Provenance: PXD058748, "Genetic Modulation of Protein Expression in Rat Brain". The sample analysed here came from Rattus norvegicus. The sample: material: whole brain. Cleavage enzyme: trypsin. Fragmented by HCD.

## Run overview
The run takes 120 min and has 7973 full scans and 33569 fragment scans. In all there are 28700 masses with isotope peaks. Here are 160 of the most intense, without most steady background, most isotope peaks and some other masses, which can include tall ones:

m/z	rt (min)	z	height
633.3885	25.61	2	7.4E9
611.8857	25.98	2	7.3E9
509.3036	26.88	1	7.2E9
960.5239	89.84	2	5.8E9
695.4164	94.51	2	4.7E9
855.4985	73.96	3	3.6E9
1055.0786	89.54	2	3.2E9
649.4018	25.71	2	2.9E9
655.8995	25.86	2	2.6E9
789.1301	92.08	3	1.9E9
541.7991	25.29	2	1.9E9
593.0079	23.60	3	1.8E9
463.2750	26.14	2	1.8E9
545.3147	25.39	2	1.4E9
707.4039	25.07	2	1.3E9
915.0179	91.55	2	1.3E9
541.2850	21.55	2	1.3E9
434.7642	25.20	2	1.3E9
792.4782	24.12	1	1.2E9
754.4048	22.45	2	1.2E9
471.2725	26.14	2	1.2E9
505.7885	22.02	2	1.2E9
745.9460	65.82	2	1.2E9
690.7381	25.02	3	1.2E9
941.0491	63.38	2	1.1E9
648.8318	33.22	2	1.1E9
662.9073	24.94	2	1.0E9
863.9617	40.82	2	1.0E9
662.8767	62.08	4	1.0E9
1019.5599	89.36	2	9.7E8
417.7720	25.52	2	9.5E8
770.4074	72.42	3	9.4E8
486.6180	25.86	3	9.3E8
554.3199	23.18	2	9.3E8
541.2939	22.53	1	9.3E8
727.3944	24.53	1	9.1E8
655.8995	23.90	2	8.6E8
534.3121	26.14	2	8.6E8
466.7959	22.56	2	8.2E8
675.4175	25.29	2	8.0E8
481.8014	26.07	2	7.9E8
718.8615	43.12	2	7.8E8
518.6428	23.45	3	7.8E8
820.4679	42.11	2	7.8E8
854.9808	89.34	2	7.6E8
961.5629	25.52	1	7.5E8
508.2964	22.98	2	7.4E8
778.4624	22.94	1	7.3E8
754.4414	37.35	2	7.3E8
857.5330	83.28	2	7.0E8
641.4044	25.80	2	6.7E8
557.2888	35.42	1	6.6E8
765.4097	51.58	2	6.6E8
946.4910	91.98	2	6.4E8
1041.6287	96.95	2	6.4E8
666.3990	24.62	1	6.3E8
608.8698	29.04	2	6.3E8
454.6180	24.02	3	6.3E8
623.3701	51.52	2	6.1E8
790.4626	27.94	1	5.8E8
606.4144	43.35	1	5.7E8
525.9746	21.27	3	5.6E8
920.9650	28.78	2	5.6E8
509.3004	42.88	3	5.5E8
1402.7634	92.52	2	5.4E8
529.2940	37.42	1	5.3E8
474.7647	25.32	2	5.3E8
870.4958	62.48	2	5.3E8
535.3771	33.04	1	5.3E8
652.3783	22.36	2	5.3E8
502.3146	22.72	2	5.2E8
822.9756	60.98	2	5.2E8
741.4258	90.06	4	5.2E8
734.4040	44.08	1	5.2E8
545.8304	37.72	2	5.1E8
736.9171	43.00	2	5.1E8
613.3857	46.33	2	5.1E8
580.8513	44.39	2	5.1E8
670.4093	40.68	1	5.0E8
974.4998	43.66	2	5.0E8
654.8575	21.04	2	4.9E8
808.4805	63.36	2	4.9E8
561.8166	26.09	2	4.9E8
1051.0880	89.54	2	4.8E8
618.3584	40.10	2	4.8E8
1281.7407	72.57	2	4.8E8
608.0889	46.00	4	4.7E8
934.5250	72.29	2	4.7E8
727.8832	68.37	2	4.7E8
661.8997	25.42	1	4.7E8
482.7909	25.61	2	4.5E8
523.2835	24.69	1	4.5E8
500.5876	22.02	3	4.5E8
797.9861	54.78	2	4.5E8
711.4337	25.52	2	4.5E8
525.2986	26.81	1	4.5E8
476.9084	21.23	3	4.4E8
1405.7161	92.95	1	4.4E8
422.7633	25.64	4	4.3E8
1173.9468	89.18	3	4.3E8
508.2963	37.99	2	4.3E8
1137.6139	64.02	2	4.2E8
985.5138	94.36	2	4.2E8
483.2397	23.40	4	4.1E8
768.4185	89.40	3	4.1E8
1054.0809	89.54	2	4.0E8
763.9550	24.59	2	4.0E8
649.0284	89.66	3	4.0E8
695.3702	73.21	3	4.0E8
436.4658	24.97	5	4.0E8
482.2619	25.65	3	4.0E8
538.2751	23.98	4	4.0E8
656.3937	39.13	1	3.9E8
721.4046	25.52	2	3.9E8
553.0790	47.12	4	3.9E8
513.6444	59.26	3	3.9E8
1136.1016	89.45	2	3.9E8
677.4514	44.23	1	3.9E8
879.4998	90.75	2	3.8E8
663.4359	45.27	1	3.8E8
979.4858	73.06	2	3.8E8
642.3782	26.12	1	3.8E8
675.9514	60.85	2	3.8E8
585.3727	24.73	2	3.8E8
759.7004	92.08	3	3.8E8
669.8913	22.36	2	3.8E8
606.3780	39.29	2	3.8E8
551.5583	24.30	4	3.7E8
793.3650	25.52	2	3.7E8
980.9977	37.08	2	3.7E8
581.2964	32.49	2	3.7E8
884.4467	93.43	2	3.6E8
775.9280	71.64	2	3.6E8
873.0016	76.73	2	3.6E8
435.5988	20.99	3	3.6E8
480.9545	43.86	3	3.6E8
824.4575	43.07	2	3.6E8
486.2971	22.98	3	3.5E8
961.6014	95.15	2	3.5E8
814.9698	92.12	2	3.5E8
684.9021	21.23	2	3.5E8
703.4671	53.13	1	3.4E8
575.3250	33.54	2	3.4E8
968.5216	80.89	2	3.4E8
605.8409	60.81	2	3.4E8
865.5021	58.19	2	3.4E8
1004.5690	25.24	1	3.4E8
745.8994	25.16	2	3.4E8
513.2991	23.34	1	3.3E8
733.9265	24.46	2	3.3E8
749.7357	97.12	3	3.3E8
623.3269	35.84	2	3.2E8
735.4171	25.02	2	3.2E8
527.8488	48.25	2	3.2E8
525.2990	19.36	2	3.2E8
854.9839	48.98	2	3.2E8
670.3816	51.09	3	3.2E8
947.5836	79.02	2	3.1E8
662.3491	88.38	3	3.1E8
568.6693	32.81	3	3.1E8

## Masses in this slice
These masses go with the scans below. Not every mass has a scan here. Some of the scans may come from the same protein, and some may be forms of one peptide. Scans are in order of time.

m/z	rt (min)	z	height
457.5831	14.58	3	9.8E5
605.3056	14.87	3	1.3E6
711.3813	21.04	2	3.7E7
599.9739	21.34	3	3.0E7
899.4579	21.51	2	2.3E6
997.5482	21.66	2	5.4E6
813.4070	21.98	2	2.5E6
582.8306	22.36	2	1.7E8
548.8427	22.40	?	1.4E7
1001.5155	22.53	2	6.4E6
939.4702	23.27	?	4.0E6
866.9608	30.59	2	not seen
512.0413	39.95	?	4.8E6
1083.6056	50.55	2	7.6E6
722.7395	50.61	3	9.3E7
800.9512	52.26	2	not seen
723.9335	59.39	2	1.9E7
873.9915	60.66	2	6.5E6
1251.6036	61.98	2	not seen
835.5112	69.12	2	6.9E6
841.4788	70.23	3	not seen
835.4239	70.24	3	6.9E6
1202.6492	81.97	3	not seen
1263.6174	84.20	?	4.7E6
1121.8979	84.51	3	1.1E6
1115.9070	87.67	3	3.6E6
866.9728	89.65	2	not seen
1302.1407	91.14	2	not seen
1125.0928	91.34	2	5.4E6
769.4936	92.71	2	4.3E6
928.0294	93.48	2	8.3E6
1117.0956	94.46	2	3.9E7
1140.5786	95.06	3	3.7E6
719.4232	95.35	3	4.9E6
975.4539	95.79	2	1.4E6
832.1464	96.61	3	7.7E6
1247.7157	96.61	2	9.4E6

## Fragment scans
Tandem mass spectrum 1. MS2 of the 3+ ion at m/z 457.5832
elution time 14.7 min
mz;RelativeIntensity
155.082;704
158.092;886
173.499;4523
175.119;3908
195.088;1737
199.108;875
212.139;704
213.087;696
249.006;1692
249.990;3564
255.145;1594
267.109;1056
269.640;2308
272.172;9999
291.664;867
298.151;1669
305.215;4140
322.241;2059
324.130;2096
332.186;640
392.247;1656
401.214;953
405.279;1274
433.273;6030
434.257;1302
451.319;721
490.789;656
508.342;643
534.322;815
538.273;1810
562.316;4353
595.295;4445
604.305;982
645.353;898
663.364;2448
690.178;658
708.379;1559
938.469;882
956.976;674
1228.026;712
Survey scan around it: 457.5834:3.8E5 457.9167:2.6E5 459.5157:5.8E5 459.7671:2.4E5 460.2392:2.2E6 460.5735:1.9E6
Peak annotations: y1 (175.119) | y2 (272.172) | y3 (401.214) | y4 (538.273) | y4^2 (269.640) | y5 (595.295) | y5^2 (298.151) | y6 (708.379) | y8 (938.469) | b1 (433.273) | b2 (562.316) | b3 (663.364) | y1-NH3 (158.092) | y2-NH3 (255.145) | b3-H2O (645.353) | a1 (405.279) | a2 (534.322) | int. GH (195.088) | int. HE (267.109) | int. GHE (324.130) | intact tag (305.215)
ID: [+304.2071]-QETLGHEPR
Confidence in the match: 99%
Source protein: RNA-binding protein 45 (Rbm45, Q8CFD1)

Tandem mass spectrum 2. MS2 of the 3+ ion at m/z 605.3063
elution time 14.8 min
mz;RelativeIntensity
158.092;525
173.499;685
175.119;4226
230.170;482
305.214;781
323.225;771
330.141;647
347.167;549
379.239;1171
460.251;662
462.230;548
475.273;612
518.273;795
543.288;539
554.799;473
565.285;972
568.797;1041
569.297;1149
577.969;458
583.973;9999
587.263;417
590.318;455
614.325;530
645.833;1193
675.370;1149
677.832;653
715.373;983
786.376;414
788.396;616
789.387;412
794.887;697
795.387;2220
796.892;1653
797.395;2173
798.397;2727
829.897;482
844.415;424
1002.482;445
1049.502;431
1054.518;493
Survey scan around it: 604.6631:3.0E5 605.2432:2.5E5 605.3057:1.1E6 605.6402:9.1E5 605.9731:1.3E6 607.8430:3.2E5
Peak annotations: y1 (175.119) | y3 (347.167) | y4 (460.251) | b7^2 (518.273) | b8^2 (568.797) | b10^2 (677.832) | y1-NH3 (158.092) | y3-NH3 (330.141) | y5-CH4SO (543.288) | y6-CH4SO (614.325) | y7-CH4SO (715.373) | y8-CH4SO (844.415) | y10-CH4SO (1002.482) | precursor-CH4SO^3 (583.973) | intact tag (305.214) | b8^2 13C (569.297)
ID: [+304.2071]-REGTGTETAM[+15.9949]IGDR
Confidence in the match: 90%
Source protein: Peptidyl-prolyl cis-trans isomerase FKBP4 (Fkbp4, Q9QVC8)

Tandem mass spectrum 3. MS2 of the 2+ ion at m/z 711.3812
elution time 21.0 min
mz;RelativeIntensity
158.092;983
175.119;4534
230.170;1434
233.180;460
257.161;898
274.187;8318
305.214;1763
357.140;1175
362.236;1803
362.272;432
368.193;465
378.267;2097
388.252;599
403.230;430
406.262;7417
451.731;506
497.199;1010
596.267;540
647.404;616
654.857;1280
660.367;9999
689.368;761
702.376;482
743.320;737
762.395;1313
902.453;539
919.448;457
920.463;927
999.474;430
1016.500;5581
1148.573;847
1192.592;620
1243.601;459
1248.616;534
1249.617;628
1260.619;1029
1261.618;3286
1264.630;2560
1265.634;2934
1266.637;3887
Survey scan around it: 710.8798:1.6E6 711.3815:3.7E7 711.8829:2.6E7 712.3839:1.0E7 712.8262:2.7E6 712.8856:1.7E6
Peak annotations: y1 (175.119) | y2 (274.187) | y3 (403.230) | y6 (660.367) | y9 (919.448) | y10 (1016.500) | b1 (406.262) | b5 (762.395) | b7 (920.463) | b9 (1148.573) | y1-NH3 (158.092) | y2-NH3 (257.161) | y10-NH3 (999.474) | b7-H2O (902.453) | a1 (378.267) | precursor-H2O^2 (702.376) | int. PGSD (357.140) | intact tag (305.214)
ID: [+304.2071]-TPGSDGTVEVR
Confidence in the match: 99%
Source protein: Immunoglobulin superfamily member 21 (Igsf21, M0RAS4)

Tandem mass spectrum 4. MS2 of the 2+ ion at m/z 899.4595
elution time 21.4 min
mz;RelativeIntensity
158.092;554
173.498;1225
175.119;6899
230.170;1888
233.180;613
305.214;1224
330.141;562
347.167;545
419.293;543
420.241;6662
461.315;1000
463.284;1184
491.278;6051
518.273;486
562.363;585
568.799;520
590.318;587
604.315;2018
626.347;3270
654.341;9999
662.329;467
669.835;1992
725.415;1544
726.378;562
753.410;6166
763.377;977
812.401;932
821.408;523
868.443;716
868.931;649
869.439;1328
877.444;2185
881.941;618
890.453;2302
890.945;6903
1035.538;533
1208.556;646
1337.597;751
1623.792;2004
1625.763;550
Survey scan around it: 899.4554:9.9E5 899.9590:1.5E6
Relative to scan 2, this peptide measures about 15.99 Da lighter. The peaks in common include scan 2's b7^2, b8^2, y1 and y3. Shifted by that mass, divided by the ion's charge: scan 2's b10^2 to 669.835.
Peak annotations: y1 (175.119) | y3 (347.167) | y6 (662.329) | y7 (763.377) | y12 (1208.556) | y13 (1337.597) | b1 (461.315) | b7 (1035.538) | b7^2 (518.273) | b8^2 (568.799) | b9^2 (604.315) | b10^2 (669.835) | b11^2 (726.378) | b13 (1623.792) | b13^2 (812.401) | y1-NH3 (158.092) | y3-NH3 (330.141) | a2 (562.363) | precursor-H2O^2 (890.453) | precursor-NH3^2 (890.945) | intact tag (305.214)
ID: [+304.2071]-REGTGTETAMIGDR
Confidence in the match: 99%
Source protein: Peptidyl-prolyl cis-trans isomerase FKBP4 (Fkbp4, Q9QVC8)

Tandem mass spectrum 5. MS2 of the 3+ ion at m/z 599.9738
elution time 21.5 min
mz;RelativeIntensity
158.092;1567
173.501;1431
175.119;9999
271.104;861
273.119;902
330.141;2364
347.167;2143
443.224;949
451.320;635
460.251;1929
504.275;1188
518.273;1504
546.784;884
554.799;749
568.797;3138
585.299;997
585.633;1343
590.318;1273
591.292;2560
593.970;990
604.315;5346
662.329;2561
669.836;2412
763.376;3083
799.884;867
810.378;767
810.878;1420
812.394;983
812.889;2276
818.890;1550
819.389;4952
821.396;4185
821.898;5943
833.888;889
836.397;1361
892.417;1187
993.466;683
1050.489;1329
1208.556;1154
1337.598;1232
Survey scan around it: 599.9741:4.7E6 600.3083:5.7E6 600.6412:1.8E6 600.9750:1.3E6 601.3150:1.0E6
The same neutral mass as scan 4, at another charge and at about the same time. Recurring here: scan 4's b10^2, b13^2, y1, y3, y6, y7, y12 and y13.
Peak annotations: y1 (175.119) | y3 (347.167) | y4 (460.251) | y5 (591.292) | y6 (662.329) | y7 (763.376) | y8 (892.417) | y9 (993.466) | y10 (1050.489) | y12 (1208.556) | y13 (1337.598) | b7^2 (518.273) | b8^2 (568.797) | b9^2 (604.315) | b10^2 (669.836) | b13^2 (812.394) | y1-NH3 (158.092) | y2-NH3 (273.119) | y3-NH3 (330.141) | y4-NH3 (443.224) | precursor-H2O^3 (593.970)
ID: [+304.2071]-REGTGTETAMIGDR
Confidence in the match: 99%
Source protein: Peptidyl-prolyl cis-trans isomerase FKBP4 (Fkbp4, Q9QVC8)

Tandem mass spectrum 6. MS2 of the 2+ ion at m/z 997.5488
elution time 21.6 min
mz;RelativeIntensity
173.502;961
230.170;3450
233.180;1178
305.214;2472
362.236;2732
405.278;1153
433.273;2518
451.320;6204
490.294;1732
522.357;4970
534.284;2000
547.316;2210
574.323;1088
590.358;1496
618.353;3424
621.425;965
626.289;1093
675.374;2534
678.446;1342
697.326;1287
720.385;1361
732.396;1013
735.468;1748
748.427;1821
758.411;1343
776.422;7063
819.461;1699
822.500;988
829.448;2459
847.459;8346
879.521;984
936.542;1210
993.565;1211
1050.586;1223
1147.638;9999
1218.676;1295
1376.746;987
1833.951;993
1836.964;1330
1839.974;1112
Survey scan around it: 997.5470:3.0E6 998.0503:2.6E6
Peak annotations: y1 (451.320) | y2 (522.357) | y3 (621.425) | y4 (678.446) | y5 (735.468) | y6 (822.500) | y7 (879.521) | y8 (936.542) | y9 (993.565) | y10 (1050.586) | y11 (1147.638) | y11^2 (574.323) | y12 (1218.676) | y14 (1376.746) | b1 (362.236) | b2 (433.273) | b3 (490.294) | b4 (547.316) | b5 (618.353) | b6 (675.374) | b7 (776.422) | b8 (847.459) | b7-H2O (758.411) | b8-H2O (829.448) | a2 (405.278) | a5 (590.358) | a7 (748.427) | a8 (819.461) | intact tag (305.214)
ID: [+304.2071]-GAGGAGTAPGGGGSGGVAK[+304.2071]
Confidence in the match: 99%
Source protein: Src homology 2 domain containing F (Shf, F1M4K0)

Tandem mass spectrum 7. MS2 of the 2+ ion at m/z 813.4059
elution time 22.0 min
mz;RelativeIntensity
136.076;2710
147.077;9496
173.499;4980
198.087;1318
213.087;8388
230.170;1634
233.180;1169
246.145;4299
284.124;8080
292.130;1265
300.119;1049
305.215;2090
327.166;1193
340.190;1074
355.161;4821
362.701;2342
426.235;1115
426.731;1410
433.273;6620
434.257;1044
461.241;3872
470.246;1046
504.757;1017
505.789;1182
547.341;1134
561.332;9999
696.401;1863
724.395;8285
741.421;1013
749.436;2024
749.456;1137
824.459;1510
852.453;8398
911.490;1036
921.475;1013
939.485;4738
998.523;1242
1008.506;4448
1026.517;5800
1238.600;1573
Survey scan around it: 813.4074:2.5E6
Peak annotations: y1 (147.077) | y2 (246.145) | b1 (433.273) | b2 (561.332) | b3 (724.395) | b4 (852.453) | b5 (939.485) | b6 (1026.517) | b8 (1238.600) | b5-H2O (921.475) | b6-H2O (1008.506) | a3 (696.401) | a4 (824.459) | a5 (911.490) | a6 (998.523) | int. PD (213.087) | int. PDA (284.124) | int. QY (292.130) | int. SPD (300.119) | int. PDAA (355.161) | imm Y (136.076) | intact tag (305.215)
ID: [+304.2071]-QQYQSSPDAAVQ
Confidence in the match: 99%
Source protein: 3-phosphoinositide-dependent protein kinase 1 (Pdpk1, O55173)

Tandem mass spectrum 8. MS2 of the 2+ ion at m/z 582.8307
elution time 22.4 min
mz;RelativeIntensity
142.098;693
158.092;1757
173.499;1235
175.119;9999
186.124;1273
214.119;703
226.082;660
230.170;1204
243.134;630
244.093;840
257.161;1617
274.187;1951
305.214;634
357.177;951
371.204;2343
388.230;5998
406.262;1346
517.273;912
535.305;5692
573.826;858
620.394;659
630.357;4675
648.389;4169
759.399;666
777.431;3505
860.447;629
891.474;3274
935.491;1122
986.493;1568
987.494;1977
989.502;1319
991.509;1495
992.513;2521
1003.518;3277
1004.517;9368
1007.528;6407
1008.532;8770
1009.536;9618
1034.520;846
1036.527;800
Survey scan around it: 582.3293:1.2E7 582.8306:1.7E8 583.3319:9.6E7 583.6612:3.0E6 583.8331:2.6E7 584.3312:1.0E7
Peak annotations: y1 (175.119) | y2 (274.187) | y3 (388.230) | y4 (517.273) | y5 (630.357) | y6 (759.399) | b1 (406.262) | b2 (535.305) | b3 (648.389) | b4 (777.431) | b5 (891.474) | y1-NH3 (158.092) | y2-NH3 (257.161) | y3-NH3 (371.204) | a3 (620.394) | precursor-H2O^2 (573.826) | int. NV-CO (186.124) | int. NV (214.119) | int. EN-H2O (226.082) | int. EI (243.134) | int. EN (244.093) | int. IEN (357.177) | intact tag (305.214)
ID: [+304.2071]-TEIENVR
Confidence in the match: 99%
Source protein: Voltage-gated potassium channel KCNC1 (Kcnc1, P25122)

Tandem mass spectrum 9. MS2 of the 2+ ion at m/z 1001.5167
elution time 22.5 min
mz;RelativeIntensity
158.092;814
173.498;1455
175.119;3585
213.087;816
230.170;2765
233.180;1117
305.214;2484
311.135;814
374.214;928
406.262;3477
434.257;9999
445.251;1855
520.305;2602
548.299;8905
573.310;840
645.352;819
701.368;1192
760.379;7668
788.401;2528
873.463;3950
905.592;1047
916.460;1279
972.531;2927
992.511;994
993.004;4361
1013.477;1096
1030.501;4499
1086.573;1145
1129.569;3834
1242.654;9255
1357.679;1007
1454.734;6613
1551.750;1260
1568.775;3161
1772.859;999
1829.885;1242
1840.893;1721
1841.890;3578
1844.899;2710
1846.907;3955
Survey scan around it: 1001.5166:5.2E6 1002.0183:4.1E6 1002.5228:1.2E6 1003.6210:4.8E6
Peak annotations: y1 (175.119) | y3 (374.214) | y4 (445.251) | y5 (573.310) | y6 (701.368) | y7 (788.401) | y8 (916.460) | y9 (1030.501) | y10 (1129.569) | y11 (1242.654) | y12 (1357.679) | y13 (1454.734) | y14 (1568.775) | b1 (434.257) | b2 (548.299) | b3 (645.352) | b4 (760.379) | b5 (873.463) | b6 (972.531) | b7 (1086.573) | y1-NH3 (158.092) | y9-NH3 (1013.477) | y14-NH3 (1551.750) | a1 (406.262) | a2 (520.305) | precursor-H2O^2 (992.511) | precursor-NH3^2 (993.004) | int. PD (213.087) | intact tag (305.214)
ID: [+304.2071]-ENPDIVNQSQQAQAR
Confidence in the match: 99%
Source protein: E3 ubiquitin-protein ligase ARIH2 (Arih2, A0A8I6A0Y1)

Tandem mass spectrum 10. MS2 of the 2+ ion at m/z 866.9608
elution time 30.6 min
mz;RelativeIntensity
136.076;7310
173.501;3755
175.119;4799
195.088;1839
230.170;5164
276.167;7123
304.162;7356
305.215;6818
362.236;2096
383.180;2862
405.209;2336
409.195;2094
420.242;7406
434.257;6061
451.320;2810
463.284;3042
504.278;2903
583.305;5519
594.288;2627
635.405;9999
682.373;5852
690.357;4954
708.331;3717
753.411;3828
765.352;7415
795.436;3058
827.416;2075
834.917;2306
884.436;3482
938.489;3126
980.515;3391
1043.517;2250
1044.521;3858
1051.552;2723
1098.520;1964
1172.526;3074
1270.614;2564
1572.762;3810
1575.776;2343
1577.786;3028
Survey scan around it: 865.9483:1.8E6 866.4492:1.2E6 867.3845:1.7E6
Peak annotations: y1 (451.320) | y3 (635.405) | y4 (795.436) | y7 (980.515) | y8 (1051.552) | b1 (420.242) | b2 (583.305) | b3 (682.373) | b4 (753.411) | b7 (938.489) | b8 (1098.520) | imm Y (136.076) | intact tag (305.215)
ID: [+304.2071]-DYVAGGAC[+57.0215]PSK[+304.2071]
Confidence in the match: 99%
Source protein: Retinol dehydrogenase 13 (ENSRNOG00000062480, A0A8I6AG15)
Probably co-isolated: [+304.2071]-EC[+57.0215]NGPSYGGAEC[+57.0215]QGHWVETR/3 at m/z 866.72, with y1 (175.119) | y2 (276.167) | y3 (405.209) | y4 (504.278) | b2 (594.288) | y5 (690.357) | b3 (708.331) | b4 (765.352) | y6 (827.416) | y7 (884.436) | y9 (1172.526)

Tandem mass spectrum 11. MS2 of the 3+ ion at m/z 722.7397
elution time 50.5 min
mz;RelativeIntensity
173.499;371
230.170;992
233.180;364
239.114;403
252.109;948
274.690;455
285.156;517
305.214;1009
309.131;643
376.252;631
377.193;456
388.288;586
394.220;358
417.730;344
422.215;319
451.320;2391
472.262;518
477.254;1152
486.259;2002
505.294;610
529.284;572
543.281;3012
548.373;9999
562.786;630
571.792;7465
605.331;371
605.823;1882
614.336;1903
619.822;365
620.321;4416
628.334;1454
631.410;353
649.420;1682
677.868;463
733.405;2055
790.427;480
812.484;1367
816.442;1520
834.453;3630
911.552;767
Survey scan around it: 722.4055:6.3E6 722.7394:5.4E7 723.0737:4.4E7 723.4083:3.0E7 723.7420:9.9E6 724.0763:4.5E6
Peak annotations: y1 (451.320) | y2 (548.373) | y2^2 (274.690) | y3 (649.420) | y4 (812.484) | y5 (911.552) | b1 (376.252) | b2 (505.294) | b3 (620.321) | b4 (733.405) | b5 (834.453) | b6^2 (486.259) | b7^2 (543.281) | b8^2 (571.792) | b9^2 (628.334) | b10^2 (677.868) | y3-H2O (631.410) | b5-H2O (816.442) | b6-H2O^2 (477.254) | b8-H2O^2 (562.786) | b9-NH3^2 (619.822) | int. TH (239.114) | int. HN (252.109) | int. NGI (285.156) | int. HNG (309.131) | int. HNGI (422.215) | intact tag (305.214)
ID: [+304.2071]-AEDITHNGIVYTPK[+304.2071]
Confidence in the match: 99%
Source protein: Alpha-1-macroglobulin (A1m, Q63041)

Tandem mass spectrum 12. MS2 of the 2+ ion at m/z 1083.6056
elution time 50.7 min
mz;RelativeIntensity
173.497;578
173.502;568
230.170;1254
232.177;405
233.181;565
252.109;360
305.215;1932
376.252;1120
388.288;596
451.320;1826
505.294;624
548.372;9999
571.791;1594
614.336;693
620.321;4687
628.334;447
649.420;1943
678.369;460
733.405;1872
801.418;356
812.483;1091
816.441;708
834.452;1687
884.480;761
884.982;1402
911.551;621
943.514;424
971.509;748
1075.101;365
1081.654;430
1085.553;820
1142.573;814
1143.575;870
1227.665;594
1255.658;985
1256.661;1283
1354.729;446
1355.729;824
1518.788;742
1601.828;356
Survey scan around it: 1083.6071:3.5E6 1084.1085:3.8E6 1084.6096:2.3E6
Same neutral mass as scan 11, in a different charge state and at about the same time. Shared peaks include that scan's b5, b8^2, b9^2, y1, y2, y3, y4 and y5.
Peak annotations: y1 (451.320) | y2 (548.372) | y3 (649.420) | y4 (812.483) | y5 (911.551) | y7 (1081.654) | b1 (376.252) | b2 (505.294) | b3 (620.321) | b4 (733.405) | b5 (834.452) | b6 (971.509) | b7 (1085.553) | b8 (1142.573) | b8^2 (571.791) | b9 (1255.658) | b9^2 (628.334) | b10 (1354.729) | b5-H2O (816.441) | a6 (943.514) | a9 (1227.665) | precursor-NH3^2 (1075.101) | int. HN (252.109) | intact tag (305.215) | b8 13C (1143.575) | b9 13C (1256.661)
ID: [+304.2071]-AEDITHNGIVYTPK[+304.2071]
Confidence in the match: 99%
Source protein: Alpha-1-macroglobulin (A1m, Q63041)

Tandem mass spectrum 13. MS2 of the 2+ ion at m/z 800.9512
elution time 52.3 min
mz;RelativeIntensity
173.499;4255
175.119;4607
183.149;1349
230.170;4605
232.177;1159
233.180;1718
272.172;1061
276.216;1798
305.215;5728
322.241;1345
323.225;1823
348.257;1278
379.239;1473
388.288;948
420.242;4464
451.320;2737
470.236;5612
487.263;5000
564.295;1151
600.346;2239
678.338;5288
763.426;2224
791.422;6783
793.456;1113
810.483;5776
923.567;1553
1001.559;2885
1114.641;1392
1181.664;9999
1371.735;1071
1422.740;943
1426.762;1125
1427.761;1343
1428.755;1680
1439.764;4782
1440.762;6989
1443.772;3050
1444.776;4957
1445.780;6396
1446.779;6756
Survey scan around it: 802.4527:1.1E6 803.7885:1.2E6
Peak annotations: y1 (175.119) | y4 (487.263) | y5 (600.346) | y7 (810.483) | y8 (923.567) | y11 (1181.664) | b1 (420.242) | b3 (564.295) | b4 (678.338) | b5 (791.422) | b7 (1001.559) | b8 (1114.641) | y4-NH3 (470.236) | y7-NH3 (793.456) | a5 (763.426) | intact tag (305.215)
ID: [+304.2071]-DGSNLPILPSQR
Confidence in the match: 99%
Source protein: Myoferlin (Myof, A0ABK0LPZ8)

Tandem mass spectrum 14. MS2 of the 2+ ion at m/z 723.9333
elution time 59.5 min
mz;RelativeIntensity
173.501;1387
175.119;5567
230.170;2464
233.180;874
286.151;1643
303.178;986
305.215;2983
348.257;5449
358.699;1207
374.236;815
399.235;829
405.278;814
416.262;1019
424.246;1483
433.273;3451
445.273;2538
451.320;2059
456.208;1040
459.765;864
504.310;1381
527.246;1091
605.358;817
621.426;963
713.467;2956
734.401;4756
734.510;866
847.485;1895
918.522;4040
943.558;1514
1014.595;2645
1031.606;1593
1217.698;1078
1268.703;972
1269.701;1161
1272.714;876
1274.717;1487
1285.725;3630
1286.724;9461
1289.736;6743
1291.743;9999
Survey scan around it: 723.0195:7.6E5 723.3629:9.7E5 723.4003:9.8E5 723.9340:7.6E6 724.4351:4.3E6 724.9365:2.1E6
Peak annotations: y1 (175.119) | y2 (303.178) | y3 (416.262) | y6 (713.467) | y8 (943.558) | y9 (1014.595) | b1 (433.273) | b2 (504.310) | b3 (605.358) | b4 (734.401) | b5 (847.485) | b6 (918.522) | b7 (1031.606) | y2-NH3 (286.151) | y3-NH3 (399.235) | a1 (405.278) | intact tag (305.215)
ID: [+304.2071]-QATELALLQR
Confidence in the match: 99%
Source protein: Rho guanine nucleotide exchange factor 2 (Arhgef2, Q5FVC2)

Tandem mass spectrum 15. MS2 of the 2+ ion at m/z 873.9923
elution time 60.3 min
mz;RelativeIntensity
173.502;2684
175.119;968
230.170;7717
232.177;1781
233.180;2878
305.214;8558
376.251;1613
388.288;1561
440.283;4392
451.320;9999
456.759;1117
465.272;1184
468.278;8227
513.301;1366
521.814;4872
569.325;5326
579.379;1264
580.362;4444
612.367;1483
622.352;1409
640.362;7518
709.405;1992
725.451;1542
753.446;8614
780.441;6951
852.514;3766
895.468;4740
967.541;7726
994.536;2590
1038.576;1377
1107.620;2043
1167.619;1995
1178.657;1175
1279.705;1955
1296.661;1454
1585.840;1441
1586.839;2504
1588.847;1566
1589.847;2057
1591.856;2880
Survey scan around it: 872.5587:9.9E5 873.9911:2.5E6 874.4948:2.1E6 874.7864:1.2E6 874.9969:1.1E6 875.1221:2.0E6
Peak annotations: y1 (451.320) | y2 (580.362) | y3 (709.405) | y4 (780.441) | y5 (895.468) | y6 (994.536) | y7 (1107.620) | y8 (1178.657) | y9 (1279.705) | b1 (468.278) | b2 (569.325) | b3 (640.362) | b4 (753.446) | b5 (852.514) | b6 (967.541) | b7 (1038.576) | b8 (1167.619) | b9 (1296.661) | b3-H2O (622.352) | a1 (440.283) | a3 (612.367) | a4 (725.451) | intact tag (305.214)
ID: [+304.2071]-YTALVDAEEK[+304.2071]
Confidence in the match: 99%
Source protein: ATP synthase peripheral stalk subunit d, mitochondrial (Atp5pd, P31399)

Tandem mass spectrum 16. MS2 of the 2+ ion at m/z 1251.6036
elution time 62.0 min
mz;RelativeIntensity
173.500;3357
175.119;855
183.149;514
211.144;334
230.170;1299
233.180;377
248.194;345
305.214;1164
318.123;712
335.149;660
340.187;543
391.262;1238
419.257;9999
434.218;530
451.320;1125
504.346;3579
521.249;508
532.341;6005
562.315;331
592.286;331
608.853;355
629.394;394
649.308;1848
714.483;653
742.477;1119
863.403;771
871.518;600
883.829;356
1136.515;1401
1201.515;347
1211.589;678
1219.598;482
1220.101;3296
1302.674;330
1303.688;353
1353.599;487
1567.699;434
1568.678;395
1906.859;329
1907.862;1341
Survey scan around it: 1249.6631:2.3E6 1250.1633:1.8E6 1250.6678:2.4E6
Peak annotations: y1 (175.119) | y2 (335.149) | y3 (434.218) | y4 (521.249) | y5 (592.286) | b1 (419.257) | b2 (532.341) | b3 (629.394) | b4 (742.477) | b5 (871.518) | b9 (1302.674) | y2-NH3 (318.123) | y8-CH4SO (863.403) | y10-CH4SO (1136.515) | y17-CH4SO (1906.859) | a1 (391.262) | a2 (504.346) | a4 (714.483) | precursor-CH4SO^2 (1219.598) | int. LP-CO (183.149) | int. LP (211.144) | int. PIE (340.187) | intact tag (305.214) | b9 13C (1303.688)
ID: [+304.2071]-NLPIENTTDC[+57.0215]LSTM[+15.9949]ASVC[+57.0215]R
Confidence in the match: 99%
Source protein: Fam49b protein (Cyrib, B2GUZ9)

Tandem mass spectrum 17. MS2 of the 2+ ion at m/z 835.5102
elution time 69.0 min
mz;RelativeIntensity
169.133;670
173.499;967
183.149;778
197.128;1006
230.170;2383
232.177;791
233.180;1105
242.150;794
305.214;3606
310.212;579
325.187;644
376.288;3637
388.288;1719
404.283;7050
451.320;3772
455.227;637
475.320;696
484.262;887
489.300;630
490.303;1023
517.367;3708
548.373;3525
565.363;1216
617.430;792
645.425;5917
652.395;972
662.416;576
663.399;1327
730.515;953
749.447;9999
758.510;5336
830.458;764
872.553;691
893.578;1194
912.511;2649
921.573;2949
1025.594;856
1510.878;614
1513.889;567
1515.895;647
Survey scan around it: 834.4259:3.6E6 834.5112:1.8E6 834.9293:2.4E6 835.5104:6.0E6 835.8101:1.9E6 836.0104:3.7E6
Peak annotations: y1 (451.320) | y2 (565.363) | y3 (652.395) | y4 (749.447) | y5 (912.511) | y6 (1025.594) | b1 (404.283) | b2 (517.367) | b3 (645.425) | b4 (758.510) | b5 (921.573) | a1 (376.288) | a3 (617.430) | a4 (730.515) | a5 (893.578) | int. LQ (242.150) | intact tag (305.214)
ID: [+304.2071]-VLQLYPSNK[+304.2071]
Confidence in the match: 99%
Source protein: Peptidyl-prolyl cis-trans isomerase FKBP4 (Fkbp4, Q9QVC8)

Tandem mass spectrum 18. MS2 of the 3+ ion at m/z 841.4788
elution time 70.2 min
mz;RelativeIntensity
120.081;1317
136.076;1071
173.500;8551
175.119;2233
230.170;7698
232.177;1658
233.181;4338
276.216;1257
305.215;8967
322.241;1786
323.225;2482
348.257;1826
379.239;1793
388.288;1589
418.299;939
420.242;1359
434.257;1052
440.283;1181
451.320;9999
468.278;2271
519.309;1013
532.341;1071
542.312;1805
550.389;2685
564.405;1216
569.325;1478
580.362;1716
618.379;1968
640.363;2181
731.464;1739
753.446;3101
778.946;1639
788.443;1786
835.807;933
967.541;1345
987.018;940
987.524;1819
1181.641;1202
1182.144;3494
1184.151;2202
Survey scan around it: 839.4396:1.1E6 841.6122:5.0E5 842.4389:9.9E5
Compared with scan 15, the neutral mass is about 775.44 Da heavier. Shared peaks include that scan's b1, b2, b3, b4, b6 and y1.
Peak annotations: y1 (451.320) | y2 (550.389) | b1 (468.278) | b2 (569.325) | b3 (640.363) | b4 (753.446) | b6 (967.541) | b12^2 (987.018) | a1 (440.283) | precursor-NH3^3 (835.807) | imm Y (136.076) | intact tag (305.215) | b12^2 13C (987.524)
ID: [+304.2071]-YTALVDAEEK[+304.2071]EDVK[+304.2071]
Confidence in the match: 99%
Source protein: ATP synthase peripheral stalk subunit d, mitochondrial (Atp5pd, P31399)

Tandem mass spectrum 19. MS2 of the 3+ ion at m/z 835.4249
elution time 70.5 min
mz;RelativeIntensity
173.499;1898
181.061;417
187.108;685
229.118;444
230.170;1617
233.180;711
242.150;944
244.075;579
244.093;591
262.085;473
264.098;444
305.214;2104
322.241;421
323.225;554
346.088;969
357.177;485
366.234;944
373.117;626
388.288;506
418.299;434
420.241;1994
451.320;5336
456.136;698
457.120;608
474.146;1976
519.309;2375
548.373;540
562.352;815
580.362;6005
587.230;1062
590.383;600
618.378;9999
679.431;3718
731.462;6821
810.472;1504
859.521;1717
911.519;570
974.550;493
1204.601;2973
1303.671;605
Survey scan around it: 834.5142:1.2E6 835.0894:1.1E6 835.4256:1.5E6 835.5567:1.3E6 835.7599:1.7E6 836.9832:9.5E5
Peak annotations: y1 (451.320) | y2 (580.362) | y3 (679.431) | y4 (810.472) | y5 (911.519) | b1 (420.241) | b2 (519.309) | b3 (618.378) | b4 (731.462) | b5 (859.521) | b6 (974.550) | b8 (1204.601) | b9 (1303.671) | y2-H2O (562.352) | a3 (590.383) | int. VE (229.118) | int. IQ (242.150) | int. C[+57.0215]T-H2O (244.075) | int. QD (244.093) | int. C[+57.0215]T (262.085) | int. DDD (346.088) | int. IQD (357.177) | int. QDDD (474.146) | intact tag (305.214)
ID: [+304.2071]-DVVIQDDDVEC[+57.0215]TMVEK[+304.2071] selected as M+1
Confidence in the match: 90%
Source protein: Protein kinase C alpha type (Prkca, P05696) (or a close relative)

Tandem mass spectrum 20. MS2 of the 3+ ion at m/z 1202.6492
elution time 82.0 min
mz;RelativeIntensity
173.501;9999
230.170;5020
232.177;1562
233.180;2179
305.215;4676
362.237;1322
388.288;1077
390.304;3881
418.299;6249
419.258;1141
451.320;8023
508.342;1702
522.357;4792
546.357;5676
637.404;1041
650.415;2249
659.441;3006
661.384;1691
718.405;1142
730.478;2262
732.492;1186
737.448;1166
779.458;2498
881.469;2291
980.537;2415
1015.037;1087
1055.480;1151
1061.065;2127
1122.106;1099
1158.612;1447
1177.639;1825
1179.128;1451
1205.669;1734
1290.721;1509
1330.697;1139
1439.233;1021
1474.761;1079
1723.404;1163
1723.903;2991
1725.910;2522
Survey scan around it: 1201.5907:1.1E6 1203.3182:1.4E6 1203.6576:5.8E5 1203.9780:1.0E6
Peak annotations: y1 (451.320) | y2 (522.357) | y3 (650.415) | y4 (779.458) | y8 (1205.669) | y18^2 (1158.612) | y22^2 (1330.697) | b1 (418.299) | b2 (546.357) | b3 (659.441) | b4 (730.478) | b9 (1177.639) | b10 (1290.721) | b16^2 (1015.037) | b18^2 (1122.106) | a1 (390.304) | intact tag (305.215)
ID: [+304.2071]-IQIASESSGIPERPC[+57.0215]VLTGTPESIEQAK[+304.2071]
Confidence in the match: 99%
Source protein: Far upstream element binding protein 3 (Fubp3, G3V829)

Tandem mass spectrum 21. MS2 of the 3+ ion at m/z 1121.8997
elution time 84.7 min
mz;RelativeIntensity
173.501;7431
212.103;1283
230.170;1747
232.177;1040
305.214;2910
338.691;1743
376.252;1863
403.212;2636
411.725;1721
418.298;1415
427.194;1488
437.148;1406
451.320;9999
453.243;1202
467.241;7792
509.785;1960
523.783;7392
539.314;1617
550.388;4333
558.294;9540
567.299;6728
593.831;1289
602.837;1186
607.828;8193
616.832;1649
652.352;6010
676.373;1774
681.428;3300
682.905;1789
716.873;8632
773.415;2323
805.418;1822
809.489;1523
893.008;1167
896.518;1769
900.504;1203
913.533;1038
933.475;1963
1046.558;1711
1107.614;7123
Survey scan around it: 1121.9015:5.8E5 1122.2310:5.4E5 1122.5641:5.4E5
Peak annotations: y1 (451.320) | y2 (550.388) | y3 (681.428) | y4 (809.489) | y5 (896.518) | y7 (1107.614) | b1 (376.252) | b2 (539.314) | b3 (676.373) | b3^2 (338.691) | b4 (805.418) | b4^2 (403.212) | b5 (933.475) | b5^2 (467.241) | b6 (1046.558) | b6^2 (523.783) | b7^2 (567.299) | b8^2 (616.832) | b9^2 (652.352) | b10^2 (716.873) | b11^2 (773.415) | b7-H2O^2 (558.294) | b8-H2O^2 (607.828) | int. PN (212.103) | int. PNSQ (427.194) | int. C[+57.0215]FE (437.148) | intact tag (305.214)
ID: [+304.2071]-AYHEQLSVAEITSSC[+57.0215]FEPNSQMVK[+304.2071]
Confidence in the match: 99%
Source protein: Tubulin alpha-8 chain (Tuba8, Q6AY56)

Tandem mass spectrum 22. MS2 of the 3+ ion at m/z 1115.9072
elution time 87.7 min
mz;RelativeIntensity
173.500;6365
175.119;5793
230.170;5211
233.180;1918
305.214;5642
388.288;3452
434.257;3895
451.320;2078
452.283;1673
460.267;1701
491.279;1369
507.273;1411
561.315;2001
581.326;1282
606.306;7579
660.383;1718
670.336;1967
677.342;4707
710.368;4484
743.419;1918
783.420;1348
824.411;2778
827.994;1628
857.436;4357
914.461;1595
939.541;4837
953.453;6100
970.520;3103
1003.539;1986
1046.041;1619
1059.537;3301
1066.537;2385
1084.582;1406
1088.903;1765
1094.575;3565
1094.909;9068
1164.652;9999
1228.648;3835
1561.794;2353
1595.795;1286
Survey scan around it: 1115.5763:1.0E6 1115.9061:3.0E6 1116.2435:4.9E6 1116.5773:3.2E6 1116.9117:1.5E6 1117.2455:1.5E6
Peak annotations: y1 (175.119) | y3 (460.267) | y4 (561.315) | y5 (660.383) | y8 (1003.539) | y10 (1228.648) | b1 (434.257) | b2 (491.279) | b3 (606.306) | b4 (677.342) | b5 (824.411) | b6 (953.453) | b7 (1066.537) | b14^2 (1059.537) | y6-CH4SO (743.419) | y8-CH4SO (939.541) | y10-CH4SO (1164.652) | precursor-CH4SO^3 (1094.575) | intact tag (305.214) | precursor-CH4SO^3 13C (1094.909)
ID: [+304.2071]-EGDAFELTC[+57.0215]EATGK[+304.2071]PQPVM[+15.9949]VTWVR
Confidence in the match: 99%
Source protein: Cell adhesion molecule 1 (Cadm1, Q6AYP5)

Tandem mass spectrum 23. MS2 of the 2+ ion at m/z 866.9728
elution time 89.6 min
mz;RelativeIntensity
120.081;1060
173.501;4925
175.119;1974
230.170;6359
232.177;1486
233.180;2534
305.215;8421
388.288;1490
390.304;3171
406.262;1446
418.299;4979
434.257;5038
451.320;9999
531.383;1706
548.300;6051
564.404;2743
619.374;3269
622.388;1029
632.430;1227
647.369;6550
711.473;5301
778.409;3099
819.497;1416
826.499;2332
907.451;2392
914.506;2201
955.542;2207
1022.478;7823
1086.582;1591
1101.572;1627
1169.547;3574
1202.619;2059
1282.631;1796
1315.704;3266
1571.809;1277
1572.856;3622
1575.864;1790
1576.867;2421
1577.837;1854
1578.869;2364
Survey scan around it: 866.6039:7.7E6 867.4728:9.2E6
Peak annotations: y1 (451.320) | y2 (564.404) | y3 (711.473) | y4 (826.499) | y5 (955.542) | y6 (1086.582) | b1 (434.257) | b2 (548.300) | b3 (647.369) | b4 (778.409) | b5 (907.451) | b6 (1022.478) | b7 (1169.547) | b8 (1282.631) | a1 (406.262) | a3 (619.374) | imm F (120.081) | intact tag (305.215)
ID: [+304.2071]-ENVMEDFLK[+304.2071]
Confidence in the match: 99%
Source protein: 6-phosphofructo-2-kinase/fructose-2,6-bisphosphatase 2 (Pfkfb2, Q9JJH5)

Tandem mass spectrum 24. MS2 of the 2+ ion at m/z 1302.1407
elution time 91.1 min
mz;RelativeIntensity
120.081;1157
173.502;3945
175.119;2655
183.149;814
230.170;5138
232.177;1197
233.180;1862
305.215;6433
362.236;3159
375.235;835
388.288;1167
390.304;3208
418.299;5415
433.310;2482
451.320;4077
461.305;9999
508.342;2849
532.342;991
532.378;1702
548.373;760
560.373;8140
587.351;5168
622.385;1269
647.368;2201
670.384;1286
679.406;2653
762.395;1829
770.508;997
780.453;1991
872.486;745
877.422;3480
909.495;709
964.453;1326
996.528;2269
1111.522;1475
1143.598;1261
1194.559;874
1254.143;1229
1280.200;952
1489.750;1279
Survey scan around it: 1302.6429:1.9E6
Peak annotations: y1 (451.320) | y2 (508.342) | y3 (622.385) | y4 (679.406) | y5 (780.453) | y6 (909.495) | y7 (996.528) | y8 (1143.598) | b1 (418.299) | b2 (532.342) | b3 (647.368) | b4 (762.395) | b5 (877.422) | b6 (964.453) | b7 (1111.522) | y1-H2O (433.310) | b8-H2O (1194.559) | a1 (390.304) | imm F (120.081) | intact tag (305.215)
ID: [+304.2071]-INDDDSFTTFFSETGNGK[+304.2071]
Confidence in the match: 99%
Source protein: Tubulin alpha-8 chain (Tuba8, Q6AY56)

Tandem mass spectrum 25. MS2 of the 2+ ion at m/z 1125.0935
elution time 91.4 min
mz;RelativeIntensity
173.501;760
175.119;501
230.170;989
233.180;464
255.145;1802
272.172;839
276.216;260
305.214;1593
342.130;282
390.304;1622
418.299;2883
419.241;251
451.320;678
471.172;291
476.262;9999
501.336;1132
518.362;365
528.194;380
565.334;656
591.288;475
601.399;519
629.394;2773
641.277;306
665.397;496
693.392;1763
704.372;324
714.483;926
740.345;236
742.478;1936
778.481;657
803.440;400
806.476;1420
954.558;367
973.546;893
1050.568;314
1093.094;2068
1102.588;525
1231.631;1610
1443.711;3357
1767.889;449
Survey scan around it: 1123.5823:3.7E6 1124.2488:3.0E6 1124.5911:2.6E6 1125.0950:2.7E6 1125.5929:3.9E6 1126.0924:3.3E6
Peak annotations: y1 (175.119) | y2 (272.172) | y3 (419.241) | y4 (476.262) | y5 (591.288) | y6 (704.372) | y7 (803.440) | y9 (973.546) | y10 (1102.588) | y11 (1231.631) | y13 (1443.711) | b1 (418.299) | b2 (565.334) | b3 (693.392) | b4 (806.476) | y2-NH3 (255.145) | y16-CH4SO (1767.889) | b2-CH4SO (501.336) | b3-CH4SO (629.394) | b4-CH4SO (742.478) | b6-CH4SO (954.558) | a1 (390.304) | a3 (665.397) | a4 (778.481) | precursor-CH4SO^2 (1093.094) | int. PDE (342.130) | int. PDEE (471.172) | int. PDEEG (528.194) | int. PDEEGI (641.277) | intact tag (305.214)
ID: [+304.2071]-LM[+15.9949]QIPDEEGIVIDGFPR
Confidence in the match: 99%
Source protein: Adenylate kinase 5 (Ak5, A0A8I6GL77)

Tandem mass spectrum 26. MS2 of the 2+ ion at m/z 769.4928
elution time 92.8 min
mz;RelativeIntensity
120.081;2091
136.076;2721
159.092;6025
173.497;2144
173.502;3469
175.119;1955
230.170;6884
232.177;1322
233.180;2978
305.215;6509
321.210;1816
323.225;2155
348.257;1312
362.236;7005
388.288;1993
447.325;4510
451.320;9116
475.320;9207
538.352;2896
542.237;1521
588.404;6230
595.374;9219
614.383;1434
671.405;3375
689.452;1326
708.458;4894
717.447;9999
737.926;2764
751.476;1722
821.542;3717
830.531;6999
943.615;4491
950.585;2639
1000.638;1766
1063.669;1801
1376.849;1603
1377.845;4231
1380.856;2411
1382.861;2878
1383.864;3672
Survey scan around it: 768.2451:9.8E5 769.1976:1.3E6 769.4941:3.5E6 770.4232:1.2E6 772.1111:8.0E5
Peak annotations: y1 (451.320) | y2 (538.352) | y3 (595.374) | y4 (708.458) | y5 (821.542) | y6 (950.585) | y7 (1063.669) | b1 (362.236) | b2 (475.320) | b3 (588.404) | b4 (717.447) | b5 (830.531) | b6 (943.615) | b7 (1000.638) | a2 (447.325) | a4 (689.452) | intact tag (305.215)
ID: [+304.2071]-GIIELLGSK[+304.2071]
Confidence in the match: 99%
Source protein: ubiquitinyl hydrolase 1 (Usp24, A0A8I6A2B7)

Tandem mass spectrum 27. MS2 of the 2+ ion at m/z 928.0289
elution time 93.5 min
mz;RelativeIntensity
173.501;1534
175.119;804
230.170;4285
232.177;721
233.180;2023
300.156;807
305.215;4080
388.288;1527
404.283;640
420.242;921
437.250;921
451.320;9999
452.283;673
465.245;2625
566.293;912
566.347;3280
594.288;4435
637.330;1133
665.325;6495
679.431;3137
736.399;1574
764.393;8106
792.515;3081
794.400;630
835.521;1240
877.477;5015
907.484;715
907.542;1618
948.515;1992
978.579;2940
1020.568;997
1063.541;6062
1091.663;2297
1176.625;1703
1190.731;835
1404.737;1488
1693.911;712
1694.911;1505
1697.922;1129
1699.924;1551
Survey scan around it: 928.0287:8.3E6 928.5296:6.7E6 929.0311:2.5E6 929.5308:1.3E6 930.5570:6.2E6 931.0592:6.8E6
Peak annotations: y1 (451.320) | y2 (566.347) | y3 (679.431) | y4 (792.515) | y5 (907.542) | y6 (978.579) | y7 (1091.663) | y8 (1190.731) | b1 (465.245) | b2 (594.288) | b3 (665.325) | b4 (764.393) | b5 (877.477) | b6 (948.515) | b7 (1063.541) | b8 (1176.625) | b10 (1404.737) | a1 (437.250) | a2 (566.293) | a3 (637.330) | a4 (736.399) | int. EAV (300.156) | intact tag (305.215)
ID: [+304.2071]-C[+57.0215]EAVIADILDK[+304.2071]
Confidence in the match: 99%
Source protein: Peroxisomal multifunctional enzyme type 2 (Hsd17b4, P97852)

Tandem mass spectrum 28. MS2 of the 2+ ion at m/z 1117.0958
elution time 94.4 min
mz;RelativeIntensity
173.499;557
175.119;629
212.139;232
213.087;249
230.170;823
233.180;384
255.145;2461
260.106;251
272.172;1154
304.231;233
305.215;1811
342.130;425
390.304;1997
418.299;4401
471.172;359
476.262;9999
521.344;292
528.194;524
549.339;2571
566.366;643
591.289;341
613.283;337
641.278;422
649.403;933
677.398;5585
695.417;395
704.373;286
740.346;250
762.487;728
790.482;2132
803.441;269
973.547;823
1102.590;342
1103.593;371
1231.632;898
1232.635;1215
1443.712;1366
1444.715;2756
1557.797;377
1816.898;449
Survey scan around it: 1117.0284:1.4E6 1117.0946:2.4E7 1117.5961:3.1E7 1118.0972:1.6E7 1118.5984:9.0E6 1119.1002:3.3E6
Compared with scan 25, the neutral mass is about 16.00 Da lighter. Recurring here: scan 25's y4, y5, y6, y7, y9, y10, y11 and y13. Moved by the same mass: that scan's b2 to 549.339, b3 to 677.398, b4 to 790.482.
Peak annotations: y1 (175.119) | y2 (272.172) | y4 (476.262) | y5 (591.289) | y6 (704.373) | y7 (803.441) | y9 (973.547) | y10 (1102.590) | y11 (1231.632) | y13 (1443.712) | b1 (418.299) | b2 (549.339) | b3 (677.398) | b4 (790.482) | y2-NH3 (255.145) | a1 (390.304) | a2 (521.344) | a3 (649.403) | a4 (762.487) | int. PD (213.087) | int. MQ (260.106) | int. PDE (342.130) | int. PDEE (471.172) | int. PDEEG (528.194) | int. PDEEGI (641.278) | intact tag (305.215) | y10 13C (1103.593) | y11 13C (1232.635)
ID: [+304.2071]-LMQIPDEEGIVIDGFPR
Confidence in the match: 99%
Source protein: Adenylate kinase 5 (Ak5, A0A8I6GL77)

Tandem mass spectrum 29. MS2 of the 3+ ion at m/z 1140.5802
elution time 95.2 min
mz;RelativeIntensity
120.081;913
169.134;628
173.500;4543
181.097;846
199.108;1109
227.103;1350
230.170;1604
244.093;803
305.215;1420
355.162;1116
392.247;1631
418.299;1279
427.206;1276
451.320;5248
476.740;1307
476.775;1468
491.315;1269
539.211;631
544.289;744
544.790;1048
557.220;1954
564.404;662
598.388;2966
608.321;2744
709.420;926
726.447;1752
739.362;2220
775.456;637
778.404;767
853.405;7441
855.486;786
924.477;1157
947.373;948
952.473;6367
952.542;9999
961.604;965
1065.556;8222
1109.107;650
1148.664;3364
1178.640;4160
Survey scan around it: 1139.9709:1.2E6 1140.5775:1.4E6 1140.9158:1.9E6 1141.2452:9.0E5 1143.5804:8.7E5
Peak annotations: y1 (451.320) | y2 (598.388) | y3 (726.447) | y4 (855.486) | y5 (952.542) | y5^2 (476.775) | y7 (1148.664) | b1 (392.247) | b3 (608.321) | b4 (739.362) | b5 (853.405) | b6 (952.473) | b7 (1065.556) | b8 (1178.640) | y3-NH3 (709.420) | a6 (924.477) | int. PT-H2O (181.097) | int. PT (199.108) | int. PE (227.103) | int. NE (244.093) | int. PEQ (355.162) | int. PTEGGD (557.220) | imm F (120.081) | intact tag (305.215)
ID: [+304.2071]-SSEMNVLIPTEGGDFNEFPVPEQFK[+304.2071]
Confidence in the match: 99%
Source protein: Adenylyl cyclase-associated protein 1 (Cap1, Q08163)

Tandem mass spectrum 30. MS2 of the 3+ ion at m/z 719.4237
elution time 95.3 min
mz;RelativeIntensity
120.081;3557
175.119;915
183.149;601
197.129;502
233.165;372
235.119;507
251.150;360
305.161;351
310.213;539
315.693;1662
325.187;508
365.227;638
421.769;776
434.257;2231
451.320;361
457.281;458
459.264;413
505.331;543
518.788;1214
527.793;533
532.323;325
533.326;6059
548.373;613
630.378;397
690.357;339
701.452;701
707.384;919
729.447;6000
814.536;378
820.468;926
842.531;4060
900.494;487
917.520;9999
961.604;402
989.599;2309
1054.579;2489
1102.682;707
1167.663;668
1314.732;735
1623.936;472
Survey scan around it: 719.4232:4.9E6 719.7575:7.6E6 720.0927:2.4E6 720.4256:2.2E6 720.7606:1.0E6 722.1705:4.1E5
Peak annotations: y1 (175.119) | y6 (707.384) | y7 (820.468) | y8 (917.520) | y8^2 (459.264) | y9 (1054.579) | y9^2 (527.793) | y10 (1167.663) | y11 (1314.732) | y14 (1623.936) | b1 (434.257) | b2 (533.326) | b3 (630.378) | b4 (729.447) | b5 (842.531) | b6 (989.599) | b7 (1102.682) | y2-NH3 (305.161) | y6-NH3 (690.357) | y8-NH3 (900.494) | y9-H2O^2 (518.788) | a2 (505.331) | a4 (701.452) | a5 (814.536) | a6 (961.604) | int. VP (197.129) | int. HP (235.119) | int. IH (251.150) | int. PVI (310.213) | int. PLN (325.187) | int. PVIF (457.281) | imm F (120.081)
ID: [+304.2071]-EVPVIFIHPLNTGLFR
Confidence in the match: 99%
Source protein: Ral GTPase activating protein non-catalytic subunit beta (Ralgapb, A0ABK0L3R6)

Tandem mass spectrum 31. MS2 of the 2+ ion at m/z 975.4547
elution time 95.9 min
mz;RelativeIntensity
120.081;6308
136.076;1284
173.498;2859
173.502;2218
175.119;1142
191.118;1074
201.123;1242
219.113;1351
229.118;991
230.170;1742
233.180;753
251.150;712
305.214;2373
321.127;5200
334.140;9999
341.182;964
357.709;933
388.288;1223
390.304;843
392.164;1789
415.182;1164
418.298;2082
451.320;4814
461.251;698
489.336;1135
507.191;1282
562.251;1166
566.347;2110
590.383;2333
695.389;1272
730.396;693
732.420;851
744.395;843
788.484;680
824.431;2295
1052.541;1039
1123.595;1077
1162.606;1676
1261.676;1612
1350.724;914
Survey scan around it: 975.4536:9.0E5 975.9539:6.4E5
Peak annotations: y1 (451.320) | y2 (566.347) | y3 (695.389) | y4 (824.431) | y6 (1052.541) | b2 (321.127) | b3 (392.164) | b4 (507.191) | int. FAD (334.140) | int. ADLD (415.182) | imm F (120.081) | imm Y (136.076) | intact tag (305.214)
ID: [+42.0106]-MFADLDYDIEEDK[+304.2071]
Confidence in the match: 99%
Source protein: PRKCA-binding protein (Pick1, Q9EP80)

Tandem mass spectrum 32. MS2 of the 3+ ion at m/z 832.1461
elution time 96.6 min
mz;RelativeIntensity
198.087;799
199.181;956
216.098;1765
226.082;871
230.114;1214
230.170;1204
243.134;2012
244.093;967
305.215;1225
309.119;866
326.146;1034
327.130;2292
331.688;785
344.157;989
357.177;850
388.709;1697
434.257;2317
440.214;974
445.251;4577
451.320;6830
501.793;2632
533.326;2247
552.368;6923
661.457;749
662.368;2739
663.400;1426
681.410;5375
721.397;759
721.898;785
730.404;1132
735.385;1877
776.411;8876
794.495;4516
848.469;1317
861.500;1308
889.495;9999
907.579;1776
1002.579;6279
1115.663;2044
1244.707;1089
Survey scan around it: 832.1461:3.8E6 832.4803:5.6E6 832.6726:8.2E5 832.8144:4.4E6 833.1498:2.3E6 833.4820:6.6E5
Peak annotations: y1 (451.320) | y2 (552.368) | y3 (681.410) | y4 (794.495) | y5 (907.579) | b1 (434.257) | b2 (533.326) | b3 (662.368) | b4 (776.411) | b5 (889.495) | b6 (1002.579) | b7 (1115.663) | b8 (1244.707) | y3-H2O (663.400) | a5 (861.500) | int. NT-H2O (198.087) | int. NT (216.098) | int. EN-H2O (226.082) | int. TQ (230.114) | int. LE (243.134) | int. EN (244.093) | int. NTQ-H2O (326.146) | int. NTQ (344.157) | int. ENL (357.177) | intact tag (305.215)
ID: [+304.2071]-EVENLILENTQLLETK[+304.2071]
Confidence in the match: 99%
Source protein: C-Jun-amino-terminal kinase-interacting protein 4 (Spag9, A0A0G2K6E8)

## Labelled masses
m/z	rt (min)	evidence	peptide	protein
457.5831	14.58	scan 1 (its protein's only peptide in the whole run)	[+304.2071]-QETLGHEPR	Rbm45 (rests on one peptide)
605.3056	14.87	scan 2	[+304.2071]-REGTGTETAM[+15.9949]IGDR	Fkbp4
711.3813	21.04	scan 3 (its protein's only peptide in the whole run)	[+304.2071]-TPGSDGTVEVR	Igsf21 (rests on one peptide)
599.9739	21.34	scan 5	[+304.2071]-REGTGTETAMIGDR	Fkbp4
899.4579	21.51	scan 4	[+304.2071]-REGTGTETAMIGDR	Fkbp4
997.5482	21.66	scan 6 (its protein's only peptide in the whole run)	[+304.2071]-GAGGAGTAPGGGGSGGVAK[+304.2071]	Shf (rests on one peptide)
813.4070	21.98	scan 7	[+304.2071]-QQYQSSPDAAVQ	Pdpk1
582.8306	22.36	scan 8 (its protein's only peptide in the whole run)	[+304.2071]-TEIENVR	Kcnc1 (rests on one peptide)
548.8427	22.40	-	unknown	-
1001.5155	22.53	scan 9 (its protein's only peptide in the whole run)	[+304.2071]-ENPDIVNQSQQAQAR	Arih2 (rests on one peptide)
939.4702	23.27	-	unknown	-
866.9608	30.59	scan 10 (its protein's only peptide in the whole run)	[+304.2071]-DYVAGGAC[+57.0215]PSK[+304.2071]	Retinol dehydrogenase 13 (A0A8I6AG15) (rests on one peptide)
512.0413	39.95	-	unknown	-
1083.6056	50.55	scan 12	[+304.2071]-AEDITHNGIVYTPK[+304.2071]	A1m
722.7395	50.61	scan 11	[+304.2071]-AEDITHNGIVYTPK[+304.2071]	A1m
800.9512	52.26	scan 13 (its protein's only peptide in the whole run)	[+304.2071]-DGSNLPILPSQR	Myof (rests on one peptide)
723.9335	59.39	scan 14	[+304.2071]-QATELALLQR	Arhgef2
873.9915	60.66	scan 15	[+304.2071]-YTALVDAEEK[+304.2071]	Atp5pd
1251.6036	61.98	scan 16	[+304.2071]-NLPIENTTDC[+57.0215]LSTM[+15.9949]ASVC[+57.0215]R	Cyrib
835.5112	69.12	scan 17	[+304.2071]-VLQLYPSNK[+304.2071]	Fkbp4
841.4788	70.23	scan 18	[+304.2071]-YTALVDAEEK[+304.2071]EDVK[+304.2071]	Atp5pd
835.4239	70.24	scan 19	[+304.2071]-DVVIQDDDVEC[+57.0215]TMVEK[+304.2071] selected as M+1	Prkca (or a close relative)
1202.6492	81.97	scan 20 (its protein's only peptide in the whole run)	[+304.2071]-IQIASESSGIPERPC[+57.0215]VLTGTPESIEQAK[+304.2071]	Fubp3 (rests on one peptide)
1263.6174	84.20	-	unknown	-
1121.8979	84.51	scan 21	[+304.2071]-AYHEQLSVAEITSSC[+57.0215]FEPNSQMVK[+304.2071]	Tuba8
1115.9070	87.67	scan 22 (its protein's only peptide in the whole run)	[+304.2071]-EGDAFELTC[+57.0215]EATGK[+304.2071]PQPVM[+15.9949]VTWVR	Cadm1 (rests on one peptide)
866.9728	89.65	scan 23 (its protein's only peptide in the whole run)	[+304.2071]-ENVMEDFLK[+304.2071]	Pfkfb2 (rests on one peptide)
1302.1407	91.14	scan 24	[+304.2071]-INDDDSFTTFFSETGNGK[+304.2071]	Tuba8
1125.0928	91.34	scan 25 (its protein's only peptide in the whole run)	[+304.2071]-LM[+15.9949]QIPDEEGIVIDGFPR	Ak5 (rests on one peptide)
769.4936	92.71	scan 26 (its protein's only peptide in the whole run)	[+304.2071]-GIIELLGSK[+304.2071]	Usp24 (rests on one peptide)
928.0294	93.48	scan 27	[+304.2071]-C[+57.0215]EAVIADILDK[+304.2071]	Hsd17b4
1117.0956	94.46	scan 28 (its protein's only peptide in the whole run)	[+304.2071]-LMQIPDEEGIVIDGFPR	Ak5 (rests on one peptide)
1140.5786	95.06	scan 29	[+304.2071]-SSEMNVLIPTEGGDFNEFPVPEQFK[+304.2071]	Cap1
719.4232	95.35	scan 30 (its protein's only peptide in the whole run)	[+304.2071]-EVPVIFIHPLNTGLFR	Ralgapb (rests on one peptide)
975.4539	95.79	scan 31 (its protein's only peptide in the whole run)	[+42.0106]-MFADLDYDIEEDK[+304.2071]	Pick1 (rests on one peptide)
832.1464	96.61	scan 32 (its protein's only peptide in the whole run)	[+304.2071]-EVENLILENTQLLETK[+304.2071]	Spag9 (rests on one peptide)
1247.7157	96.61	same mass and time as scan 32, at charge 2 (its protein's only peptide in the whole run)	[+304.2071]-EVENLILENTQLLETK[+304.2071]	Spag9 (rests on one peptide)

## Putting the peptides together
- Scans 2, 4, 5 and 17: 2 peptides of Peptidyl-prolyl cis-trans isomerase FKBP4 (Fkbp4, Q9QVC8). These scans cover residues 39-52 and 379-387 of its 458 residues.
- Scans 15 and 18: 2 peptides of ATP synthase peripheral stalk subunit d, mitochondrial (Atp5pd, P31399). These scans cover residues 86-99 of its 161 residues.
- Scans 21 and 24: 2 peptides of Tubulin alpha-8 chain (Tuba8, Q6AY56). These scans cover residues 43-60 and 281-304 of its 449 residues.